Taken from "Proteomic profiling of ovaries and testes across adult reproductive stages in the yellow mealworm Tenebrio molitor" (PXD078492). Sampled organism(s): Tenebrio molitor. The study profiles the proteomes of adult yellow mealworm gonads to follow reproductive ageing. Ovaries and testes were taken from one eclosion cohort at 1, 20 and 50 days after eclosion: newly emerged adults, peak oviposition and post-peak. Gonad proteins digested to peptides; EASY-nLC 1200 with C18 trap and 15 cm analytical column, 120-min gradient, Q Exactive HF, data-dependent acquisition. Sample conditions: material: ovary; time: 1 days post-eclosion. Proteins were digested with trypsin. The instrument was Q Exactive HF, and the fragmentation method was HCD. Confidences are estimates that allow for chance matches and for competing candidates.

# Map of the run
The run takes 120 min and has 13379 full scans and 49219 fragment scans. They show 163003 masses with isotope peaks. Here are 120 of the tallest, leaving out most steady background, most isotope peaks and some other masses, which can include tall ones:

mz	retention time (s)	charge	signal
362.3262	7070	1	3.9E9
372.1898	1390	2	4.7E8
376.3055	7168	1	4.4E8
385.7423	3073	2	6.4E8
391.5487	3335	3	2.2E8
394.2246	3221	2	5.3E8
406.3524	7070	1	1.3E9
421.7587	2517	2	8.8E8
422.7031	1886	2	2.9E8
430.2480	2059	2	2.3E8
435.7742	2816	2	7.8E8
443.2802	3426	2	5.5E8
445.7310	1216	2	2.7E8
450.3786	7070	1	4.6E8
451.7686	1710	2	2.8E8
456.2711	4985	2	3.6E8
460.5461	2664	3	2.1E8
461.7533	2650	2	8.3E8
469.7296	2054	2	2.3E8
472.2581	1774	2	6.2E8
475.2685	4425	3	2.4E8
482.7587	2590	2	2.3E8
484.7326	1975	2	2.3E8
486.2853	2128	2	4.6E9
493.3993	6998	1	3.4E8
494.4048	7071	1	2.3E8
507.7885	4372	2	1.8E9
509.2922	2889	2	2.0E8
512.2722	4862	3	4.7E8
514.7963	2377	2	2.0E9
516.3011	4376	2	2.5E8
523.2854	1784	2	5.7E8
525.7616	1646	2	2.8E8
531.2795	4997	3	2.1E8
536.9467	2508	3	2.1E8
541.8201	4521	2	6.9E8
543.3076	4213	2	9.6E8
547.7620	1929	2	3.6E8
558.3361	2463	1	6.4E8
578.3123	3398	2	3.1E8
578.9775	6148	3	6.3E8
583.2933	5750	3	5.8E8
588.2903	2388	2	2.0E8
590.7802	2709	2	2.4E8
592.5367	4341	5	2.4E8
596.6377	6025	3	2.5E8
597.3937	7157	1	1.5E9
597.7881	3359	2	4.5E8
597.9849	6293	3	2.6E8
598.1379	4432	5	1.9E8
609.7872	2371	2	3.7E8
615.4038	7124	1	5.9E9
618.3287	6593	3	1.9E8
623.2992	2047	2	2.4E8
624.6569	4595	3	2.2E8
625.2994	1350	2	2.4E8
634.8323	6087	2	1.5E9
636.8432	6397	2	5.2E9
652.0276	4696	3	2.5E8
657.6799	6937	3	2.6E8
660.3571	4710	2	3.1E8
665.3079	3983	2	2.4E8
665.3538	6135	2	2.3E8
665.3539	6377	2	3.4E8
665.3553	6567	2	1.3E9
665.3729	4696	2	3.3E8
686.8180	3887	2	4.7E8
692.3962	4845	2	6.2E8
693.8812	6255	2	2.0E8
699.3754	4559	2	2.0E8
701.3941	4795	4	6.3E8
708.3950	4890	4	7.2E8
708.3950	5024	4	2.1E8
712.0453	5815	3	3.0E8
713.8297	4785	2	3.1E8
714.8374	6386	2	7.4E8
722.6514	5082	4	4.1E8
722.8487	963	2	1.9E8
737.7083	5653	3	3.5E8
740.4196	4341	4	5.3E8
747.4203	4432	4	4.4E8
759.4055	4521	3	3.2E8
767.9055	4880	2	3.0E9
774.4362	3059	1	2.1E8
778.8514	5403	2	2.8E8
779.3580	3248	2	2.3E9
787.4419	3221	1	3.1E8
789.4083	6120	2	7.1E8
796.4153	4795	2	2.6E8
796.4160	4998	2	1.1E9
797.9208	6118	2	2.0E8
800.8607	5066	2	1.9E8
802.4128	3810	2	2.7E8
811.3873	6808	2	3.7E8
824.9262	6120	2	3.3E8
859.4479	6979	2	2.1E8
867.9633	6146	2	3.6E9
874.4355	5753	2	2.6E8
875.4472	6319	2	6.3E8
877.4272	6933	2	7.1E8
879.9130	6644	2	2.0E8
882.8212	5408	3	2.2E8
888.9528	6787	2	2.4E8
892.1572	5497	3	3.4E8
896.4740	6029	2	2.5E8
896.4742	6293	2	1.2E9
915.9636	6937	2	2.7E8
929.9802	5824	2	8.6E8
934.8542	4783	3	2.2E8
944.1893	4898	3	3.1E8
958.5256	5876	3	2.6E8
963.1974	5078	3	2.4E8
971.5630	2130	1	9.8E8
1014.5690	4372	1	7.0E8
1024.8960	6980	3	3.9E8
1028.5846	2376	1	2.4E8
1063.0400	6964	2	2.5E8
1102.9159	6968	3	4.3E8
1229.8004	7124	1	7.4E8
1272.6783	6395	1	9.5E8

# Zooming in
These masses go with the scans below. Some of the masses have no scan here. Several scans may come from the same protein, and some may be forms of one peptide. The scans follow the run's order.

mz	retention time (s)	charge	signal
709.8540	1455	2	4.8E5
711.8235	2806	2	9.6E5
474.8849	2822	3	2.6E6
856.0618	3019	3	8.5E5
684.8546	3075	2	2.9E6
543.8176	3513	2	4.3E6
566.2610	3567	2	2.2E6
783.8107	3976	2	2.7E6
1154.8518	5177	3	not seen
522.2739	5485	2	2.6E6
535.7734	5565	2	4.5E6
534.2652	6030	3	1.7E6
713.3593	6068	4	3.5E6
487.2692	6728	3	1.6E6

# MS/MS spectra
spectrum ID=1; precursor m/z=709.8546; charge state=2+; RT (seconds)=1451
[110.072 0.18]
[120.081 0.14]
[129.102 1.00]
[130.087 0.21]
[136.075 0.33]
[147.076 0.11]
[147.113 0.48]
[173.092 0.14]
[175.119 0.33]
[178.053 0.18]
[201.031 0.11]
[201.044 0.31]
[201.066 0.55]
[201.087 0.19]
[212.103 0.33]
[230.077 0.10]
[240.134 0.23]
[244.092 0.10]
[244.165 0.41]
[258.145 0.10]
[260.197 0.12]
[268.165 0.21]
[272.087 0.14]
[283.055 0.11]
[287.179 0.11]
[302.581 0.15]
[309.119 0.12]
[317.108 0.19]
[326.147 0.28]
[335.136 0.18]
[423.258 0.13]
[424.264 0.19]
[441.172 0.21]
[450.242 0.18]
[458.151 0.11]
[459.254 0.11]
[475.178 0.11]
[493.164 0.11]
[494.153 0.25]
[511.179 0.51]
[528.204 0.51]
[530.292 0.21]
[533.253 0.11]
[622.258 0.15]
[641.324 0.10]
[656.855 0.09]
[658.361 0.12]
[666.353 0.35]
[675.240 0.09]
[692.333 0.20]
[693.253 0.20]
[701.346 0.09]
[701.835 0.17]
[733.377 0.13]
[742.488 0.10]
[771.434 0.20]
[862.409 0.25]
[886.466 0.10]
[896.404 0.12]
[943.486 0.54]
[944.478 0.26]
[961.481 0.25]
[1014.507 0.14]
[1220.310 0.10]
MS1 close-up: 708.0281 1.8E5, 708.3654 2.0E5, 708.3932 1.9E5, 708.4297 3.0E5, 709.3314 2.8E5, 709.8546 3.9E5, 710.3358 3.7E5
Fragment assignments: 147.113 (y1), 533.253 (y5), 733.377 (y7), 862.409 (y8), 961.481 (y9), 201.087 (b2), 886.466 (b8), 129.102 (y1-18), 130.087 (y1-17), 943.486 (y9-18), 173.092 (a2), 701.346 (precursor-17^2+)
Top candidate: AEEKVETVADEAK
Conf.: 0.80
Not ruled out: nothing close
From: Guanylate cyclase (GEV33_012159, A0A8J6L7H9), if the peptide is right
Another precursor seems to contribute: SSDNAGDLQAGGTPK [z=2] - 244.165 (y2), 459.254 (y5), 475.178 (b5), 530.292 (y6), 771.434 (y8)

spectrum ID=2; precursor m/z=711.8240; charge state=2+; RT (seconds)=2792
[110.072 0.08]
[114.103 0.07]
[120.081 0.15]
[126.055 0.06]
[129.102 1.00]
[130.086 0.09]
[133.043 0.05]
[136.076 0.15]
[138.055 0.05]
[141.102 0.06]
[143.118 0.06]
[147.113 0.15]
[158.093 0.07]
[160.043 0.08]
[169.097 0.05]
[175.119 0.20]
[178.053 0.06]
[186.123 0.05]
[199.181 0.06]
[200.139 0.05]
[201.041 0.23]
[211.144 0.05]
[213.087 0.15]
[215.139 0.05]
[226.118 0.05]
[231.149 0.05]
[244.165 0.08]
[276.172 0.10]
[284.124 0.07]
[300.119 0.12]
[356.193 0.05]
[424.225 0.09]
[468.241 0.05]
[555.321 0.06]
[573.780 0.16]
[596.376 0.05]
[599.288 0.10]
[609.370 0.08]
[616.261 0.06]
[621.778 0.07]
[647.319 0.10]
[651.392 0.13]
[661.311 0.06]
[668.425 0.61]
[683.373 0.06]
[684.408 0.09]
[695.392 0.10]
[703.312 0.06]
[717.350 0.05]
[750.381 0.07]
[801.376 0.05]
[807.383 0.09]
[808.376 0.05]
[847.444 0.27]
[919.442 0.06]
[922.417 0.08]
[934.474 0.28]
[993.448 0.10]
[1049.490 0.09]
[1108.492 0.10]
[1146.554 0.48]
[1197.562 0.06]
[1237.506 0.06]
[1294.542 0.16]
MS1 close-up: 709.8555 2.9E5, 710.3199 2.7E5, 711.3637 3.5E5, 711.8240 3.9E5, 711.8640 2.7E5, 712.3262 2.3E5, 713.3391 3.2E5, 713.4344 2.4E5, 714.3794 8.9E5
Fragment assignments: 175.119 (y1), 807.383 (y7), 922.417 (y8), 993.448 (y9), 1108.492 (y10), 1237.506 (y11), 1294.542 (y12), 186.123 (b2), 616.261 (b6), 158.093 (y1-17), 169.097 (b2-17), 300.119 (b6-17^2+), 703.312 (precursor-17^2+), 120.081 (F immonium)
Top candidate: KGEDADFNAGWGR
Conf.: 0.99
Not ruled out: nothing close
From: Uncharacterized protein (GEV33_006513, A0A8J6LBU8)

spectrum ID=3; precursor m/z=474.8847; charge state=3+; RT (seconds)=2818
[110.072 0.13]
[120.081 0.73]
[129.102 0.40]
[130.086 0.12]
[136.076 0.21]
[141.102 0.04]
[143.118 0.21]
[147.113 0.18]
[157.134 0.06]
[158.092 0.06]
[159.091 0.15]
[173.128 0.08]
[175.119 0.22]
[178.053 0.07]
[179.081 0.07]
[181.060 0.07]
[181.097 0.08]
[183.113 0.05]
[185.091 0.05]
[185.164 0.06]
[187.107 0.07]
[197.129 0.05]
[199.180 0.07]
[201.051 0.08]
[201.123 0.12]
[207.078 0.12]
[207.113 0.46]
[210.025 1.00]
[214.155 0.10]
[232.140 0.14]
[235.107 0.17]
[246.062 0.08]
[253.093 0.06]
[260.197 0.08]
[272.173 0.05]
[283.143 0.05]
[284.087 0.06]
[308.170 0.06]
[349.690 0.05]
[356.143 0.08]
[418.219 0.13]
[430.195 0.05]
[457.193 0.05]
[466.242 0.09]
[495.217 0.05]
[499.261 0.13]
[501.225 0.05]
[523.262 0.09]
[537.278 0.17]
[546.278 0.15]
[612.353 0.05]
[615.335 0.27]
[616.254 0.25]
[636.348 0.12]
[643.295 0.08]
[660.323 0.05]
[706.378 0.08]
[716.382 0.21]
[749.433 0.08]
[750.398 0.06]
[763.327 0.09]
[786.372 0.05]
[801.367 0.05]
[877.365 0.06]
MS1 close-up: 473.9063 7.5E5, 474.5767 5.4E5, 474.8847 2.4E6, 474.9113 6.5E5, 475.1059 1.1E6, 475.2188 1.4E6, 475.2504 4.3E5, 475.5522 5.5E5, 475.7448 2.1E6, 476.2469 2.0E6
Fragment assignments: 175.119 (y1), 232.140 (y2), 418.219 (y3), 546.278 (y5), 660.323 (y6), 430.195 (b4), 501.225 (b5), 616.254 (b6), 763.327 (b7), 877.365 (b8), 158.092 (y1-17), 643.295 (y6-17), 120.081 (F immonium), 159.091 (W immonium)
Top candidate: KGEDADFNAGWGR
Conf.: 0.99
Not ruled out: nothing close
From: Uncharacterized protein (GEV33_006513, A0A8J6LBU8)

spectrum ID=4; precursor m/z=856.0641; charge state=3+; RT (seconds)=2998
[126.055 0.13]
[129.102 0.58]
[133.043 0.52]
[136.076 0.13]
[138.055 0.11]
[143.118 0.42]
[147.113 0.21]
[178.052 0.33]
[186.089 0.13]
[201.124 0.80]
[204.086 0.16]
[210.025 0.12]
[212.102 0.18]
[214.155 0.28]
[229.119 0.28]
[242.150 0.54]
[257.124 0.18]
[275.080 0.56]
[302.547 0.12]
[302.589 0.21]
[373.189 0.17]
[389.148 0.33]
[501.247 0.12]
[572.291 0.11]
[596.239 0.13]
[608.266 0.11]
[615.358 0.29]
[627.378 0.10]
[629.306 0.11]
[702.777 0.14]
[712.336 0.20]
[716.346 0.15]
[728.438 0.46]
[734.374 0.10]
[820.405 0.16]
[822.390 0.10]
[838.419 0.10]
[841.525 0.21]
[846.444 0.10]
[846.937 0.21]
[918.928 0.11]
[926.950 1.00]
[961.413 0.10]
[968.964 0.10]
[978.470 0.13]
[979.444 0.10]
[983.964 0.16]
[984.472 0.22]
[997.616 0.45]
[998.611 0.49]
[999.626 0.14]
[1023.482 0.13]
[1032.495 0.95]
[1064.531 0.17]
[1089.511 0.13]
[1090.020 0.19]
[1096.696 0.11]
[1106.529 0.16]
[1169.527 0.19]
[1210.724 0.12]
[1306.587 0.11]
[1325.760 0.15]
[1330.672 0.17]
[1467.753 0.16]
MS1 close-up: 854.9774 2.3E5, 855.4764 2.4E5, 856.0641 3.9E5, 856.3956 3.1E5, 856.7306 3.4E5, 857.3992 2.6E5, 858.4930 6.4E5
Fragment assignments: 147.113 (y1), 615.358 (y5), 728.438 (y6), 1330.672 (y12), 1467.753 (y13), 734.374 (y13^2+), 926.950 (y16^2+), 983.964 (y17^2+), 1032.495 (y18^2+), 1089.511 (y19^2+), 1169.527 (y20^2+), 229.119 (b2), 389.148 (b3), 129.102 (y1-18), 1023.482 (y18-18^2+), 201.124 (a2), 133.043 (C(cam) immonium), 984.472 (y17^2+ iso1), 1090.020 (y19^2+ iso1)
Top candidate: DIC[+57.0215]NPNPC[+57.0215]QHGGSC[+57.0215]IQISQRPK
Conf.: 0.90
Not ruled out: nothing close
From: EGF-like domain-containing protein (GEV33_013845, A0A8J6L7N2)

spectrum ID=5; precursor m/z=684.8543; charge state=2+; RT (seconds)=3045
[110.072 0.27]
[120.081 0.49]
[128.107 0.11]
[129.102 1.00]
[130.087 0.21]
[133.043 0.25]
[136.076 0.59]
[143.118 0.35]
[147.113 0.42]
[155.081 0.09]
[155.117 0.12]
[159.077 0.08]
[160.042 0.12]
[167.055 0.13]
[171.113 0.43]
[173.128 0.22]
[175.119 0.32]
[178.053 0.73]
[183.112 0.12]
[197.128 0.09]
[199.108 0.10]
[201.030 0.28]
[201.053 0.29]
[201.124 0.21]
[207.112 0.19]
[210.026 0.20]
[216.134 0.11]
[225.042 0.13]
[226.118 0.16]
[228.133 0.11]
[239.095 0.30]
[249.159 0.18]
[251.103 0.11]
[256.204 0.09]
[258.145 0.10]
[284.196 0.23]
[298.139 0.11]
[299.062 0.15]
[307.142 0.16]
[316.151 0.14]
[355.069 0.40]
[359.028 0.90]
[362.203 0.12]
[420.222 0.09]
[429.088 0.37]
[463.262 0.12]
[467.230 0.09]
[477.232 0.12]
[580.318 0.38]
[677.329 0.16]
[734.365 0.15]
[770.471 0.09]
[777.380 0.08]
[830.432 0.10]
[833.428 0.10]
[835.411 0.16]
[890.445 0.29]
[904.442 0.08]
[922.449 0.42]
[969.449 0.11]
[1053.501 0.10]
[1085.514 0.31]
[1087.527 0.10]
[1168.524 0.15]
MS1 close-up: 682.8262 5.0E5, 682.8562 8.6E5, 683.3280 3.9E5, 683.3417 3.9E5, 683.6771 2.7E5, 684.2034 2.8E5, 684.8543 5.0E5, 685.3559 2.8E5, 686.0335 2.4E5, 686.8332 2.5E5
Fragment assignments: 147.113 (y1), 362.203 (y3), 477.232 (y4), 734.365 (y7), 835.411 (y8), 922.449 (y9), 1085.514 (y10), 171.113 (b2), 284.196 (b3), 129.102 (y1-18), 130.087 (y1-17), 258.145 (y2-17), 904.442 (y9-18), 143.118 (a2), 256.204 (a3), 136.076 (Y immonium)
Top candidate: VAIYSTGSIDSQK
Conf.: 0.99
Not ruled out: nothing close
From: Guanylate cyclase (GEV33_012159, A0A8J6L7H9)
Another precursor seems to contribute: VTDYGGVQEIC[+57.0215]K [z=2] - 201.124 (b2), 307.142 (y2), 316.151 (b3), 677.329 (y5), 890.445 (y8), 1053.501 (y9), 1168.524 (y10)

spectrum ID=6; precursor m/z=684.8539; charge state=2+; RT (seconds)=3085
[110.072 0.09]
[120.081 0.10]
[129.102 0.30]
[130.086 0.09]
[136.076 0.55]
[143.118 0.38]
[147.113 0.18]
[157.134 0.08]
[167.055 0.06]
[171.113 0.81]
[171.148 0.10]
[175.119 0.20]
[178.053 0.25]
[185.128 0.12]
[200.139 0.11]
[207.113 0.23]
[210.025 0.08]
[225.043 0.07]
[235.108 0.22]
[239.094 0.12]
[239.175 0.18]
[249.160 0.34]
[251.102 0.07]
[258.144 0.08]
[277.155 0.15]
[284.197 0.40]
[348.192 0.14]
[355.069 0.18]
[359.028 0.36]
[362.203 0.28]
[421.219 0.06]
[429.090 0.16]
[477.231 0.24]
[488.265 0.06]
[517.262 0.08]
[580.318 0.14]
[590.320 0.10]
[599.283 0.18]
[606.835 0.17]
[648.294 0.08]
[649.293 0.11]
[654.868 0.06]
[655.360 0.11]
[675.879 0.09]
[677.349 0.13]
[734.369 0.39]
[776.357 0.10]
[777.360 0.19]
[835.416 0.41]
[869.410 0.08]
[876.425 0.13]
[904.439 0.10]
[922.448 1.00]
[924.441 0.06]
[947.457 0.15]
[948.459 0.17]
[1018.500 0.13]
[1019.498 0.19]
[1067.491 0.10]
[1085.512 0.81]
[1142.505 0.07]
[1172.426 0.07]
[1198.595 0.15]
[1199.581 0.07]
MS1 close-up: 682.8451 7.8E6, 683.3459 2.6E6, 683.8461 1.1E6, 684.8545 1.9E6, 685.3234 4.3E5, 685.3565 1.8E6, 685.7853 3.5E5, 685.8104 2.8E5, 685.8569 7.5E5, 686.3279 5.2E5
Same precursor as scan 5. Recurring here: that scan's b3, y1, y3, y4, y7, y8, y9 and y10.
Fragment assignments: 147.113 (y1), 362.203 (y3), 477.231 (y4), 590.320 (y5), 677.349 (y6), 734.369 (y7), 835.416 (y8), 922.448 (y9), 1085.512 (y10), 1198.595 (y11), 171.113 (b2), 284.197 (b3), 129.102 (y1-18), 130.086 (y1-17), 258.144 (y2-17), 904.439 (y9-18), 1067.491 (y10-18), 143.118 (a2), 157.134 (AI-28 internal), 185.128 (AI internal), 249.160 (IY-28 internal), 251.102 (YS internal), 277.155 (IY internal), 348.192 (AIY internal), 136.076 (Y immonium)
Top candidate: VAIYSTGSIDSQK
Conf.: 0.99
Not ruled out: nothing close
From: Guanylate cyclase (GEV33_012159, A0A8J6L7H9)

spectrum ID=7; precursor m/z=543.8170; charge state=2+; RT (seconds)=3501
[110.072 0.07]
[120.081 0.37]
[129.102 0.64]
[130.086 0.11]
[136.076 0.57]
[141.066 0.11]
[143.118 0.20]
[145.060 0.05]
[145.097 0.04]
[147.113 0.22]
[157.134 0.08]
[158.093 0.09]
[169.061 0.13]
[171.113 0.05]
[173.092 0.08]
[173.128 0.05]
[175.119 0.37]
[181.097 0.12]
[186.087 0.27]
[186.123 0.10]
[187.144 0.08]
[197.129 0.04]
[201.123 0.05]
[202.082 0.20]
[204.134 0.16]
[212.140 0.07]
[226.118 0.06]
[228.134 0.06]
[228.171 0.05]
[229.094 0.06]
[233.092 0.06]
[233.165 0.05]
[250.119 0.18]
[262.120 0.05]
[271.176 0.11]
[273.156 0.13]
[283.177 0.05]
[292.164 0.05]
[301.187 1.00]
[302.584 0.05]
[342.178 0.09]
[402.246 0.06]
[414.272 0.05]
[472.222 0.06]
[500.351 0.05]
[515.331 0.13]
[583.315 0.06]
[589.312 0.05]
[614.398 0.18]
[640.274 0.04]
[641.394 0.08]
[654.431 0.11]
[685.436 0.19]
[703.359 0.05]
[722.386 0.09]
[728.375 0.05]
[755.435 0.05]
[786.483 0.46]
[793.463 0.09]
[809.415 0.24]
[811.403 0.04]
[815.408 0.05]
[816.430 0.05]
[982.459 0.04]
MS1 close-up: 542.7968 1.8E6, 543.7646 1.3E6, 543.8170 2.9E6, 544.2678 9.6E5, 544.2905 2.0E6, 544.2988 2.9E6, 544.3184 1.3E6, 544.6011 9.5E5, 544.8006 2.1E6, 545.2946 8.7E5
Fragment assignments: 175.119 (y1), 402.246 (y3), 515.331 (y4), 614.398 (y5), 685.436 (y6), 786.483 (y7), 145.060 (b2), 202.082 (b3), 158.093 (y1-17)
Top candidate: SGGVTAVLINR
Conf.: 0.99
Not ruled out: nothing close
From: Guanylate cyclase (GEV33_012159, A0A8J6L7H9)

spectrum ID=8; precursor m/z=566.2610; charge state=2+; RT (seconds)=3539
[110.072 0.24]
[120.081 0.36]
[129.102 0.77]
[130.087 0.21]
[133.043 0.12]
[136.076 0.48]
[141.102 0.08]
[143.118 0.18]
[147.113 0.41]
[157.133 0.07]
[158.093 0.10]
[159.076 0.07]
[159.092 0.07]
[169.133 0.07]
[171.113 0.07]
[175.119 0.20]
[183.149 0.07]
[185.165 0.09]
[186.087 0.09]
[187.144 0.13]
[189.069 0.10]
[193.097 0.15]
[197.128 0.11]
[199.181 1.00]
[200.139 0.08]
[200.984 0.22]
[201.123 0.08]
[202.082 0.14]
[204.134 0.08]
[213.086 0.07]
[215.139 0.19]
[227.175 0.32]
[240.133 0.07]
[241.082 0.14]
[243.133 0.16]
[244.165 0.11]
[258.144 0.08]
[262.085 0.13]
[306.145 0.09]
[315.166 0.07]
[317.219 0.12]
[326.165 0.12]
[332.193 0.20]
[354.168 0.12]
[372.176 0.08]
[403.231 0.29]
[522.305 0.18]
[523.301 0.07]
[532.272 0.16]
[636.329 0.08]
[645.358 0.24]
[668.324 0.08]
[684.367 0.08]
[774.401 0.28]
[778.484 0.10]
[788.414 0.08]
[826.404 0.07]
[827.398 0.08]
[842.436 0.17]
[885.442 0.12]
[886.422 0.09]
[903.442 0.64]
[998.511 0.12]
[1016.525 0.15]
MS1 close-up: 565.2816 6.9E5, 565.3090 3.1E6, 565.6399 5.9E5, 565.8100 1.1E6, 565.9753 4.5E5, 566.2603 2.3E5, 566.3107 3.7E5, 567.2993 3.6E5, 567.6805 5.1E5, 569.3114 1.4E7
Fragment assignments: 147.113 (y1), 317.219 (y3), 684.367 (y6), 842.436 (y8), 129.102 (y1-18), 130.087 (y1-17), 133.043 (a1), 262.085 (a2), 120.081 (F immonium), 136.076 (Y immonium)
Top candidate: C[+57.0215]EGTGYFGLK
Conf.: 0.70
Not ruled out: nothing close
From: EGF-like domain-containing protein (GEV33_013845, A0A8J6L7N2), if the peptide is right
Another precursor seems to contribute: LLEELEAGQK [z=2] - 227.175 (b2), 332.193 (y3), 403.231 (y4), 532.272 (y5), 645.358 (y6), 774.401 (y7), 903.442 (y8), 1016.525 (y9)

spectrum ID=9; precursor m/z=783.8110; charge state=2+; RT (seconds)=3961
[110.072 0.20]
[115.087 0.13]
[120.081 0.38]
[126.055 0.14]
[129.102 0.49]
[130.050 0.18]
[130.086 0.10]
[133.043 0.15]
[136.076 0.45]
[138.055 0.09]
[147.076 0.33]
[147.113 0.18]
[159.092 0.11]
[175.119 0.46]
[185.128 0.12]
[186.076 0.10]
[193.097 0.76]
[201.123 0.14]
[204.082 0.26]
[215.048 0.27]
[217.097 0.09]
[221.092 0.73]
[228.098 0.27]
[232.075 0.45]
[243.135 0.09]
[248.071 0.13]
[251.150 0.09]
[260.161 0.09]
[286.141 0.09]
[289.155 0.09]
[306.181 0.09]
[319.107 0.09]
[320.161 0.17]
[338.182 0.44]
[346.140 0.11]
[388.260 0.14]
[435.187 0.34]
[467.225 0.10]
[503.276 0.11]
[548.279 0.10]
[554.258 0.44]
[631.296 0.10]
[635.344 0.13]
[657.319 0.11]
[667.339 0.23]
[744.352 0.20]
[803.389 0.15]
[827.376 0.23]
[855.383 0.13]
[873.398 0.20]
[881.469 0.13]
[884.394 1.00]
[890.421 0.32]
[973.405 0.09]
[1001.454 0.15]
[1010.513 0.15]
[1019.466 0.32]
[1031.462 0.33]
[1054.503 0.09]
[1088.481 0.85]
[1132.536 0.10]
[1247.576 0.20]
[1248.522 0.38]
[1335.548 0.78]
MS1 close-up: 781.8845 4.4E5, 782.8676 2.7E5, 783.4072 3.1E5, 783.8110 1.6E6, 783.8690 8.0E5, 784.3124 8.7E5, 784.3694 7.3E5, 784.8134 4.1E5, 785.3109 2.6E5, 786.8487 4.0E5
Fragment assignments: 175.119 (y1), 338.182 (y2), 467.225 (y3), 554.258 (y4), 667.339 (y5), 827.376 (y6), 884.394 (y7), 1031.462 (y8), 1088.481 (y9), 1248.522 (y10), 1335.548 (y11), 232.075 (b2), 319.107 (b3), 204.082 (a2), 201.123 (IS internal), 248.071 (C[+57.0215]S internal), 120.081 (F immonium), 133.043 (C(cam) immonium), 136.076 (Y immonium)
Top candidate: AC[+57.0215]SC[+57.0215]GFGC[+57.0215]ISEYR
Conf.: 0.99
Not ruled out: nothing close
From: EGF-like domain-containing protein (GEV33_013845, A0A8J6L7N2)

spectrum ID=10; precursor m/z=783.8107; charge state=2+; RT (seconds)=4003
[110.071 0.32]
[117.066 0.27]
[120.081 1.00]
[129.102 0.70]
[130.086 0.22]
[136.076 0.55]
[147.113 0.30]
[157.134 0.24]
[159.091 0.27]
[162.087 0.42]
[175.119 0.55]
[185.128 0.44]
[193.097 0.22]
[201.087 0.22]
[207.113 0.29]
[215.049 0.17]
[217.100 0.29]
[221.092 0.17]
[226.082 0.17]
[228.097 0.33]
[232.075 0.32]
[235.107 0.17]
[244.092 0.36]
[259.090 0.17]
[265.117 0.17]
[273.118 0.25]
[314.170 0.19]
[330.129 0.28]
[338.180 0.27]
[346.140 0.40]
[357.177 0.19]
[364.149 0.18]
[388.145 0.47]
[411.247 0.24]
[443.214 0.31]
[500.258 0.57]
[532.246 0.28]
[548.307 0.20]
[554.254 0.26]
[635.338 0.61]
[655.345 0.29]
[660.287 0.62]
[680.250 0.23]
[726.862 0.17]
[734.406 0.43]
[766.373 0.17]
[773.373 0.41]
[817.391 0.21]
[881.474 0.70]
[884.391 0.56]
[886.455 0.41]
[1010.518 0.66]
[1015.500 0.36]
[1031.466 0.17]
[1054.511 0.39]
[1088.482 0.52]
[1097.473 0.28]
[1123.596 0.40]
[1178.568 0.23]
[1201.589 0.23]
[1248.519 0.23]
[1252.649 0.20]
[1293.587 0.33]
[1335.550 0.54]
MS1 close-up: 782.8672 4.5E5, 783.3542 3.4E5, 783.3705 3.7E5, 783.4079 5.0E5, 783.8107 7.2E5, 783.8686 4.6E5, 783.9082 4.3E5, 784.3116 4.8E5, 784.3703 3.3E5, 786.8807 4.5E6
The same precursor as scan 9. The peaks in common include scan 9's y1, y2, y4, y7, y8, y9, y10 and y11.
Fragment assignments: 175.119 (y1), 338.180 (y2), 554.254 (y4), 884.391 (y7), 1031.466 (y8), 1088.482 (y9), 1248.519 (y10), 1335.550 (y11), 232.075 (b2), 120.081 (F immonium), 136.076 (Y immonium)
Top candidate: AC[+57.0215]SC[+57.0215]GFGC[+57.0215]ISEYR
Conf.: 0.99
Not ruled out: nothing close
From: EGF-like domain-containing protein (GEV33_013845, A0A8J6L7N2)
Another precursor seems to contribute: IAEELEFVSHHVR [z=2] - 185.128 (b2), 314.170 (b3), 411.247 (y3), 443.214 (b4), 548.307 (y4), 635.338 (y5), 734.406 (y6), 881.474 (y7), 1010.518 (y8), 1123.596 (y9), 1252.649 (y10)

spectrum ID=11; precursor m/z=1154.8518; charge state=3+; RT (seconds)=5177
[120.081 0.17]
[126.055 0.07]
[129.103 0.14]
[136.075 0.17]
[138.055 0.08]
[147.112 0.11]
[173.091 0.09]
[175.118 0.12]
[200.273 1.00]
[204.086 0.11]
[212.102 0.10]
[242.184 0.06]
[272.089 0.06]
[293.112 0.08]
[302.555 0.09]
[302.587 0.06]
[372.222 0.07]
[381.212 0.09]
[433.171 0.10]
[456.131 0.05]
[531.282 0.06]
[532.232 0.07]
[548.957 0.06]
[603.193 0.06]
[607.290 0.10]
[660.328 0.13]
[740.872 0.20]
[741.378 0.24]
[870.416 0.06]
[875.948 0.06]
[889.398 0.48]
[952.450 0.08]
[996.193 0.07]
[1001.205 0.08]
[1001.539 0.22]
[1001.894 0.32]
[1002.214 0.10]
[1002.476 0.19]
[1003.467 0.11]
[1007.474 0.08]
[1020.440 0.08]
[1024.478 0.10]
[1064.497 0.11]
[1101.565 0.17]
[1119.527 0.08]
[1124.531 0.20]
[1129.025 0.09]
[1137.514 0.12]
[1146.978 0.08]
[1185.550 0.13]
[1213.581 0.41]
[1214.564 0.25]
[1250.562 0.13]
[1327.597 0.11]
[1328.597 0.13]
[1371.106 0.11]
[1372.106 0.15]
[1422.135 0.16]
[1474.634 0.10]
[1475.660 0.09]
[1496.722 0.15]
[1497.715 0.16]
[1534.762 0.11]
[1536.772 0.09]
Fragment assignments: 147.112 (y1), 531.282 (y5), 660.328 (y6), 889.398 (y9), 1002.476 (y10), 1213.581 (y12), 607.290 (y12^2+), 1328.597 (y13), 1475.660 (y14), 1007.474 (y18^2+), 1064.497 (y19^2+), 1250.562 (y22^2+), 1422.135 (y25^2+), 129.103 (y1-18), 1119.527 (y20-18^2+), 272.089 (b3-17), 120.081 (F immonium)
Top candidate: SSNSNQTNQEDQNRPWVFN[+0.9840]PNIGGDENGNVK selected as M+2
Conf.: 0.85
Not ruled out: nothing close
From: Uncharacterized protein (GEV33_006513, A0A8J6LBU8)

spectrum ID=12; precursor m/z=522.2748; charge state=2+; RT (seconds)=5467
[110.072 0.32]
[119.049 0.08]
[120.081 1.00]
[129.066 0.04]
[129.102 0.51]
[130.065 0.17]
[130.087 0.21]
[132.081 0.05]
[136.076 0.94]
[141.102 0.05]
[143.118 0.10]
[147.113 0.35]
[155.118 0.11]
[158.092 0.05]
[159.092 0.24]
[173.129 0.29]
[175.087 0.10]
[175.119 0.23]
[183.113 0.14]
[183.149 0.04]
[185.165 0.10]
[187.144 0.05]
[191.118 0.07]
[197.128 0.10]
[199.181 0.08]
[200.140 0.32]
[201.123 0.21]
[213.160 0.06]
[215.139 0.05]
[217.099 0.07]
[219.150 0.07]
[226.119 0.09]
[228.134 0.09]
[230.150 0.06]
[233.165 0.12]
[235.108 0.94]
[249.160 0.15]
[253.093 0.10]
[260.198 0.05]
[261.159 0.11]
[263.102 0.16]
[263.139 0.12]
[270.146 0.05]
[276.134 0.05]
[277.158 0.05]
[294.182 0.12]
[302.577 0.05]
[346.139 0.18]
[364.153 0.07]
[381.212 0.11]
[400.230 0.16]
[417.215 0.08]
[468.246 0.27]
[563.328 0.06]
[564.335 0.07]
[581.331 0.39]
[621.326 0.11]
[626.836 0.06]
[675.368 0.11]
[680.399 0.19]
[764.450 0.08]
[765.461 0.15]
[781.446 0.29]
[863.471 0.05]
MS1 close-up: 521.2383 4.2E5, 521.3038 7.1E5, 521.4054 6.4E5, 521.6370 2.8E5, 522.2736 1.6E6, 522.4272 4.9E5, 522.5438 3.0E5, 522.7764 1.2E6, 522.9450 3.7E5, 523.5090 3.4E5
Fragment assignments: 147.113 (y1), 294.182 (y2), 381.212 (y3), 468.246 (y4), 581.331 (y5), 680.399 (y6), 781.446 (y7), 263.102 (b2), 364.153 (b3), 129.102 (y1-18), 130.087 (y1-17), 277.158 (y2-17), 346.139 (b3-18), 235.108 (a2), 173.129 (TV-28 internal), 183.113 (TV-18 internal), 185.165 (VI-28 internal), 201.123 (TV internal), 213.160 (VI internal), 120.081 (F immonium)
Top candidate: DFTVISSFK
Conf.: 0.99
Not ruled out: nothing close
From: Guanylate cyclase (GEV33_012159, A0A8J6L7H9)

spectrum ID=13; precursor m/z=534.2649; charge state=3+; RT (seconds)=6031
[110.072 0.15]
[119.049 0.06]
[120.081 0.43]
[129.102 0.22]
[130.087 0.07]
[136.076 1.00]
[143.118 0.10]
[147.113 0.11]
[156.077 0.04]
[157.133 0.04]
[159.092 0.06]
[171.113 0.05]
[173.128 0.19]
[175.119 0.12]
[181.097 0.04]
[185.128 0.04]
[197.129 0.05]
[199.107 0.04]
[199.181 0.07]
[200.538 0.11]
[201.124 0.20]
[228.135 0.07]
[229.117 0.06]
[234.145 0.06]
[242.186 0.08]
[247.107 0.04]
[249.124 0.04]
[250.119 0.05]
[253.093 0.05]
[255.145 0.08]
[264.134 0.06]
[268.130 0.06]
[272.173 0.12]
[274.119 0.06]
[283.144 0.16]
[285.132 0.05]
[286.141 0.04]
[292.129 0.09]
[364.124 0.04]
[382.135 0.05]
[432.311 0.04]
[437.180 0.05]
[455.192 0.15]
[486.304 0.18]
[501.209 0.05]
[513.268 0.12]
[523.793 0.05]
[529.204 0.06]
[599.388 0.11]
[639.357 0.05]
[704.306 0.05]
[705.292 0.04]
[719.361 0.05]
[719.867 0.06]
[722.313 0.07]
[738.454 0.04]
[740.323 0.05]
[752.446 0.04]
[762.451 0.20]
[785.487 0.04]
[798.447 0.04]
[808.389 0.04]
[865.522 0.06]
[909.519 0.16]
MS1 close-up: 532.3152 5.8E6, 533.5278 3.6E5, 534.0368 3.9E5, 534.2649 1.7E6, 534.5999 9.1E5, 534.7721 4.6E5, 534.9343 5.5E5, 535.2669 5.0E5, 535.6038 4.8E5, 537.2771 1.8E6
Fragment assignments: 175.119 (y1), 272.173 (y2), 486.304 (y4), 599.388 (y5), 762.451 (y6), 909.519 (y7), 523.793 (y8^2+), 719.361 (y11^2+), 255.145 (y2-17), 283.144 (a2), 253.093 (DH internal), 364.124 (EDH-18 internal), 382.135 (EDH internal), 529.204 (FEDH internal), 110.072 (H immonium), 120.081 (F immonium), 136.076 (Y immonium), 719.867 (y11^2+ iso1)
Top candidate: YFEDHFYITLPR
Conf.: 0.99
Not ruled out: nothing close
From: Uncharacterized protein (GEV33_013106, A0A8J6H8I6)

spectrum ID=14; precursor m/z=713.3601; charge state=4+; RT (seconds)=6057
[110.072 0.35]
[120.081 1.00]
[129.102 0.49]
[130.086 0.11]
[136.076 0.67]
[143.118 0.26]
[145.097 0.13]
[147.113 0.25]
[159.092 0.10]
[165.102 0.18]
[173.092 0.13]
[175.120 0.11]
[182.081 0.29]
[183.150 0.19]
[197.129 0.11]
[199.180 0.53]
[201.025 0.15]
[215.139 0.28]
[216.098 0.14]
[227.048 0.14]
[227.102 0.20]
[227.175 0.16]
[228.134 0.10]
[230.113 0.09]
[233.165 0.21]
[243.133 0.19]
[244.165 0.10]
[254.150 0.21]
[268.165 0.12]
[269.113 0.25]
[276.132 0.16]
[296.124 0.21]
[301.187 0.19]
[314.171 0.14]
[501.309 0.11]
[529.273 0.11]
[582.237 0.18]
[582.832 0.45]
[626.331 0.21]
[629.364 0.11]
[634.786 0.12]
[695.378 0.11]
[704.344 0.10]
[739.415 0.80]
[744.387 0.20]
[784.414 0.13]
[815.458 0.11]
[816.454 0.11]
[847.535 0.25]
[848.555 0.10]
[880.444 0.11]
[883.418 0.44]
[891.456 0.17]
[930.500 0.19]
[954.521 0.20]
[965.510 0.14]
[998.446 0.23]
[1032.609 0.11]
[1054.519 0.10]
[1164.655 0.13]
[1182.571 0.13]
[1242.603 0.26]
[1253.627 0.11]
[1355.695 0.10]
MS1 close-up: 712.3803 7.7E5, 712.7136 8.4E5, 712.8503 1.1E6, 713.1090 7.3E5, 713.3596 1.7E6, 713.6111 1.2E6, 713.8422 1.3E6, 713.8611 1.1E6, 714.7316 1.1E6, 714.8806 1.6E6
Fragment assignments: 147.113 (y1), 244.165 (y2), 301.187 (y3), 629.364 (y6), 744.387 (y7), 891.456 (y8), 1054.519 (y9), 1242.603 (y11), 1355.695 (y12), 227.175 (b2), 129.102 (y1-18), 130.086 (y1-17), 199.180 (a2), 254.150 (VGP internal), 110.072 (H immonium), 120.081 (F immonium), 136.076 (Y immonium)
Top candidate: LLFSHTTQGDLSGHISTYFDQTVGPK selected as M+1
Conf.: 0.90
Not ruled out: nothing close
From: Guanylate cyclase (GEV33_012159, A0A8J6L7H9)

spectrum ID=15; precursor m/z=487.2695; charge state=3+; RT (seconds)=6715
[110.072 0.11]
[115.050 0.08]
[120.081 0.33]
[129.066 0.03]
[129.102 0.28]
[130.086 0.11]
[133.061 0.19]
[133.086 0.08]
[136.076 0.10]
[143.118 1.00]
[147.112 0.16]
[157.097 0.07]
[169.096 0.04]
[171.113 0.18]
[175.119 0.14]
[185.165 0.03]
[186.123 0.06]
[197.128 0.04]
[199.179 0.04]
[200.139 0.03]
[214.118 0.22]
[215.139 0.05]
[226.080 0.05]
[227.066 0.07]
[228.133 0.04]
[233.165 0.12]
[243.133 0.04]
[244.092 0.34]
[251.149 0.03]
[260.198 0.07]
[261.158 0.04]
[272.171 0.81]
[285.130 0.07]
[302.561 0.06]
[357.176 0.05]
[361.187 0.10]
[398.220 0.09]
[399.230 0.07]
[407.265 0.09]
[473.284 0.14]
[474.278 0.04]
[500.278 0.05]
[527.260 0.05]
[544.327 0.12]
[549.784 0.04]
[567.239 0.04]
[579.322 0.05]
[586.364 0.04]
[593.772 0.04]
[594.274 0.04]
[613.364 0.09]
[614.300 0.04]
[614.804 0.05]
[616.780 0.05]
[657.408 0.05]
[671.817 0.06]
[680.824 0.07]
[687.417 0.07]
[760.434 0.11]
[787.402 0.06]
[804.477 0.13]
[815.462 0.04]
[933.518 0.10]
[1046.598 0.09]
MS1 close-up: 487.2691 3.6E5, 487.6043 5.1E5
Fragment assignments: 147.112 (y1), 260.198 (y2), 407.265 (y3), 544.327 (y4), 657.408 (y5), 804.477 (y6), 933.518 (y7), 1046.598 (y8), 171.113 (b2), 129.102 (y1-18), 130.086 (y1-17), 579.322 (y9-17^2+), 143.118 (a2), 357.176 (IDQ internal), 398.220 (FLH internal), 527.260 (EFLH internal), 110.072 (H immonium), 120.081 (F immonium)
Top candidate: GIDQLEFLHFLK
Conf.: 0.99
Not ruled out: nothing close
From: alanine--glyoxylate transaminase (GEV33_008422, A0A8J6LAU4)

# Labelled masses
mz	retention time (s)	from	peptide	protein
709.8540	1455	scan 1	AEEKVETVADEAK (uncertain)	Guanylate cyclase (A0A8J6L7H9), if the peptide is right
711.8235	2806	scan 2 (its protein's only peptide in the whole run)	KGEDADFNAGWGR	Uncharacterized protein (A0A8J6LBU8) (rests on one peptide)
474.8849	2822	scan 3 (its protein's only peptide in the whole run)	KGEDADFNAGWGR	Uncharacterized protein (A0A8J6LBU8) (rests on one peptide)
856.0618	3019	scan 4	DIC[+57.0215]NPNPC[+57.0215]QHGGSC[+57.0215]IQISQRPK	EGF-like domain-containing protein (A0A8J6L7N2)
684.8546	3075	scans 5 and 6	VAIYSTGSIDSQK	Guanylate cyclase (A0A8J6L7H9)
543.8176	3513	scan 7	SGGVTAVLINR	Guanylate cyclase (A0A8J6L7H9)
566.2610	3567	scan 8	C[+57.0215]EGTGYFGLK (uncertain)	EGF-like domain-containing protein (A0A8J6L7N2), if the peptide is right
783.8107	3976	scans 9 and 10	AC[+57.0215]SC[+57.0215]GFGC[+57.0215]ISEYR	EGF-like domain-containing protein (A0A8J6L7N2)
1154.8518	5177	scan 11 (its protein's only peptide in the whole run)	SSNSNQTNQEDQNRPWVFN[+0.9840]PNIGGDENGNVK selected as M+2	Uncharacterized protein (A0A8J6LBU8) (rests on one peptide)
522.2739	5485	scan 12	DFTVISSFK	Guanylate cyclase (A0A8J6L7H9)
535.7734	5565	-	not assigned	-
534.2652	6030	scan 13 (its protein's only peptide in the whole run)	YFEDHFYITLPR	Uncharacterized protein (A0A8J6H8I6) (rests on one peptide)
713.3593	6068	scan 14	LLFSHTTQGDLSGHISTYFDQTVGPK selected as M+1	Guanylate cyclase (A0A8J6L7H9)
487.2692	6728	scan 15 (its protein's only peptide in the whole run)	GIDQLEFLHFLK	alanine--glyoxylate transaminase (A0A8J6LAU4) (rests on one peptide)

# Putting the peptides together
- Scans 2, 3 and 11: 2 peptides of Uncharacterized protein (GEV33_006513, A0A8J6LBU8). These scans cover residues 51-81 and 89-101 of its 164 residues.
- Scans 4, 9 and 10: 2 peptides of EGF-like domain-containing protein (GEV33_013845, A0A8J6L7N2). These scans cover residues 381-393 and 410-431 of its 469 residues. Scan 8 may belong here too.
- Scans 5, 6, 7, 12 and 14: 4 peptides of Guanylate cyclase (GEV33_012159, A0A8J6L7H9). These scans cover residues 426-464, 499-509 and 522-530 of its 2114 residues. Scan 1 may belong here too.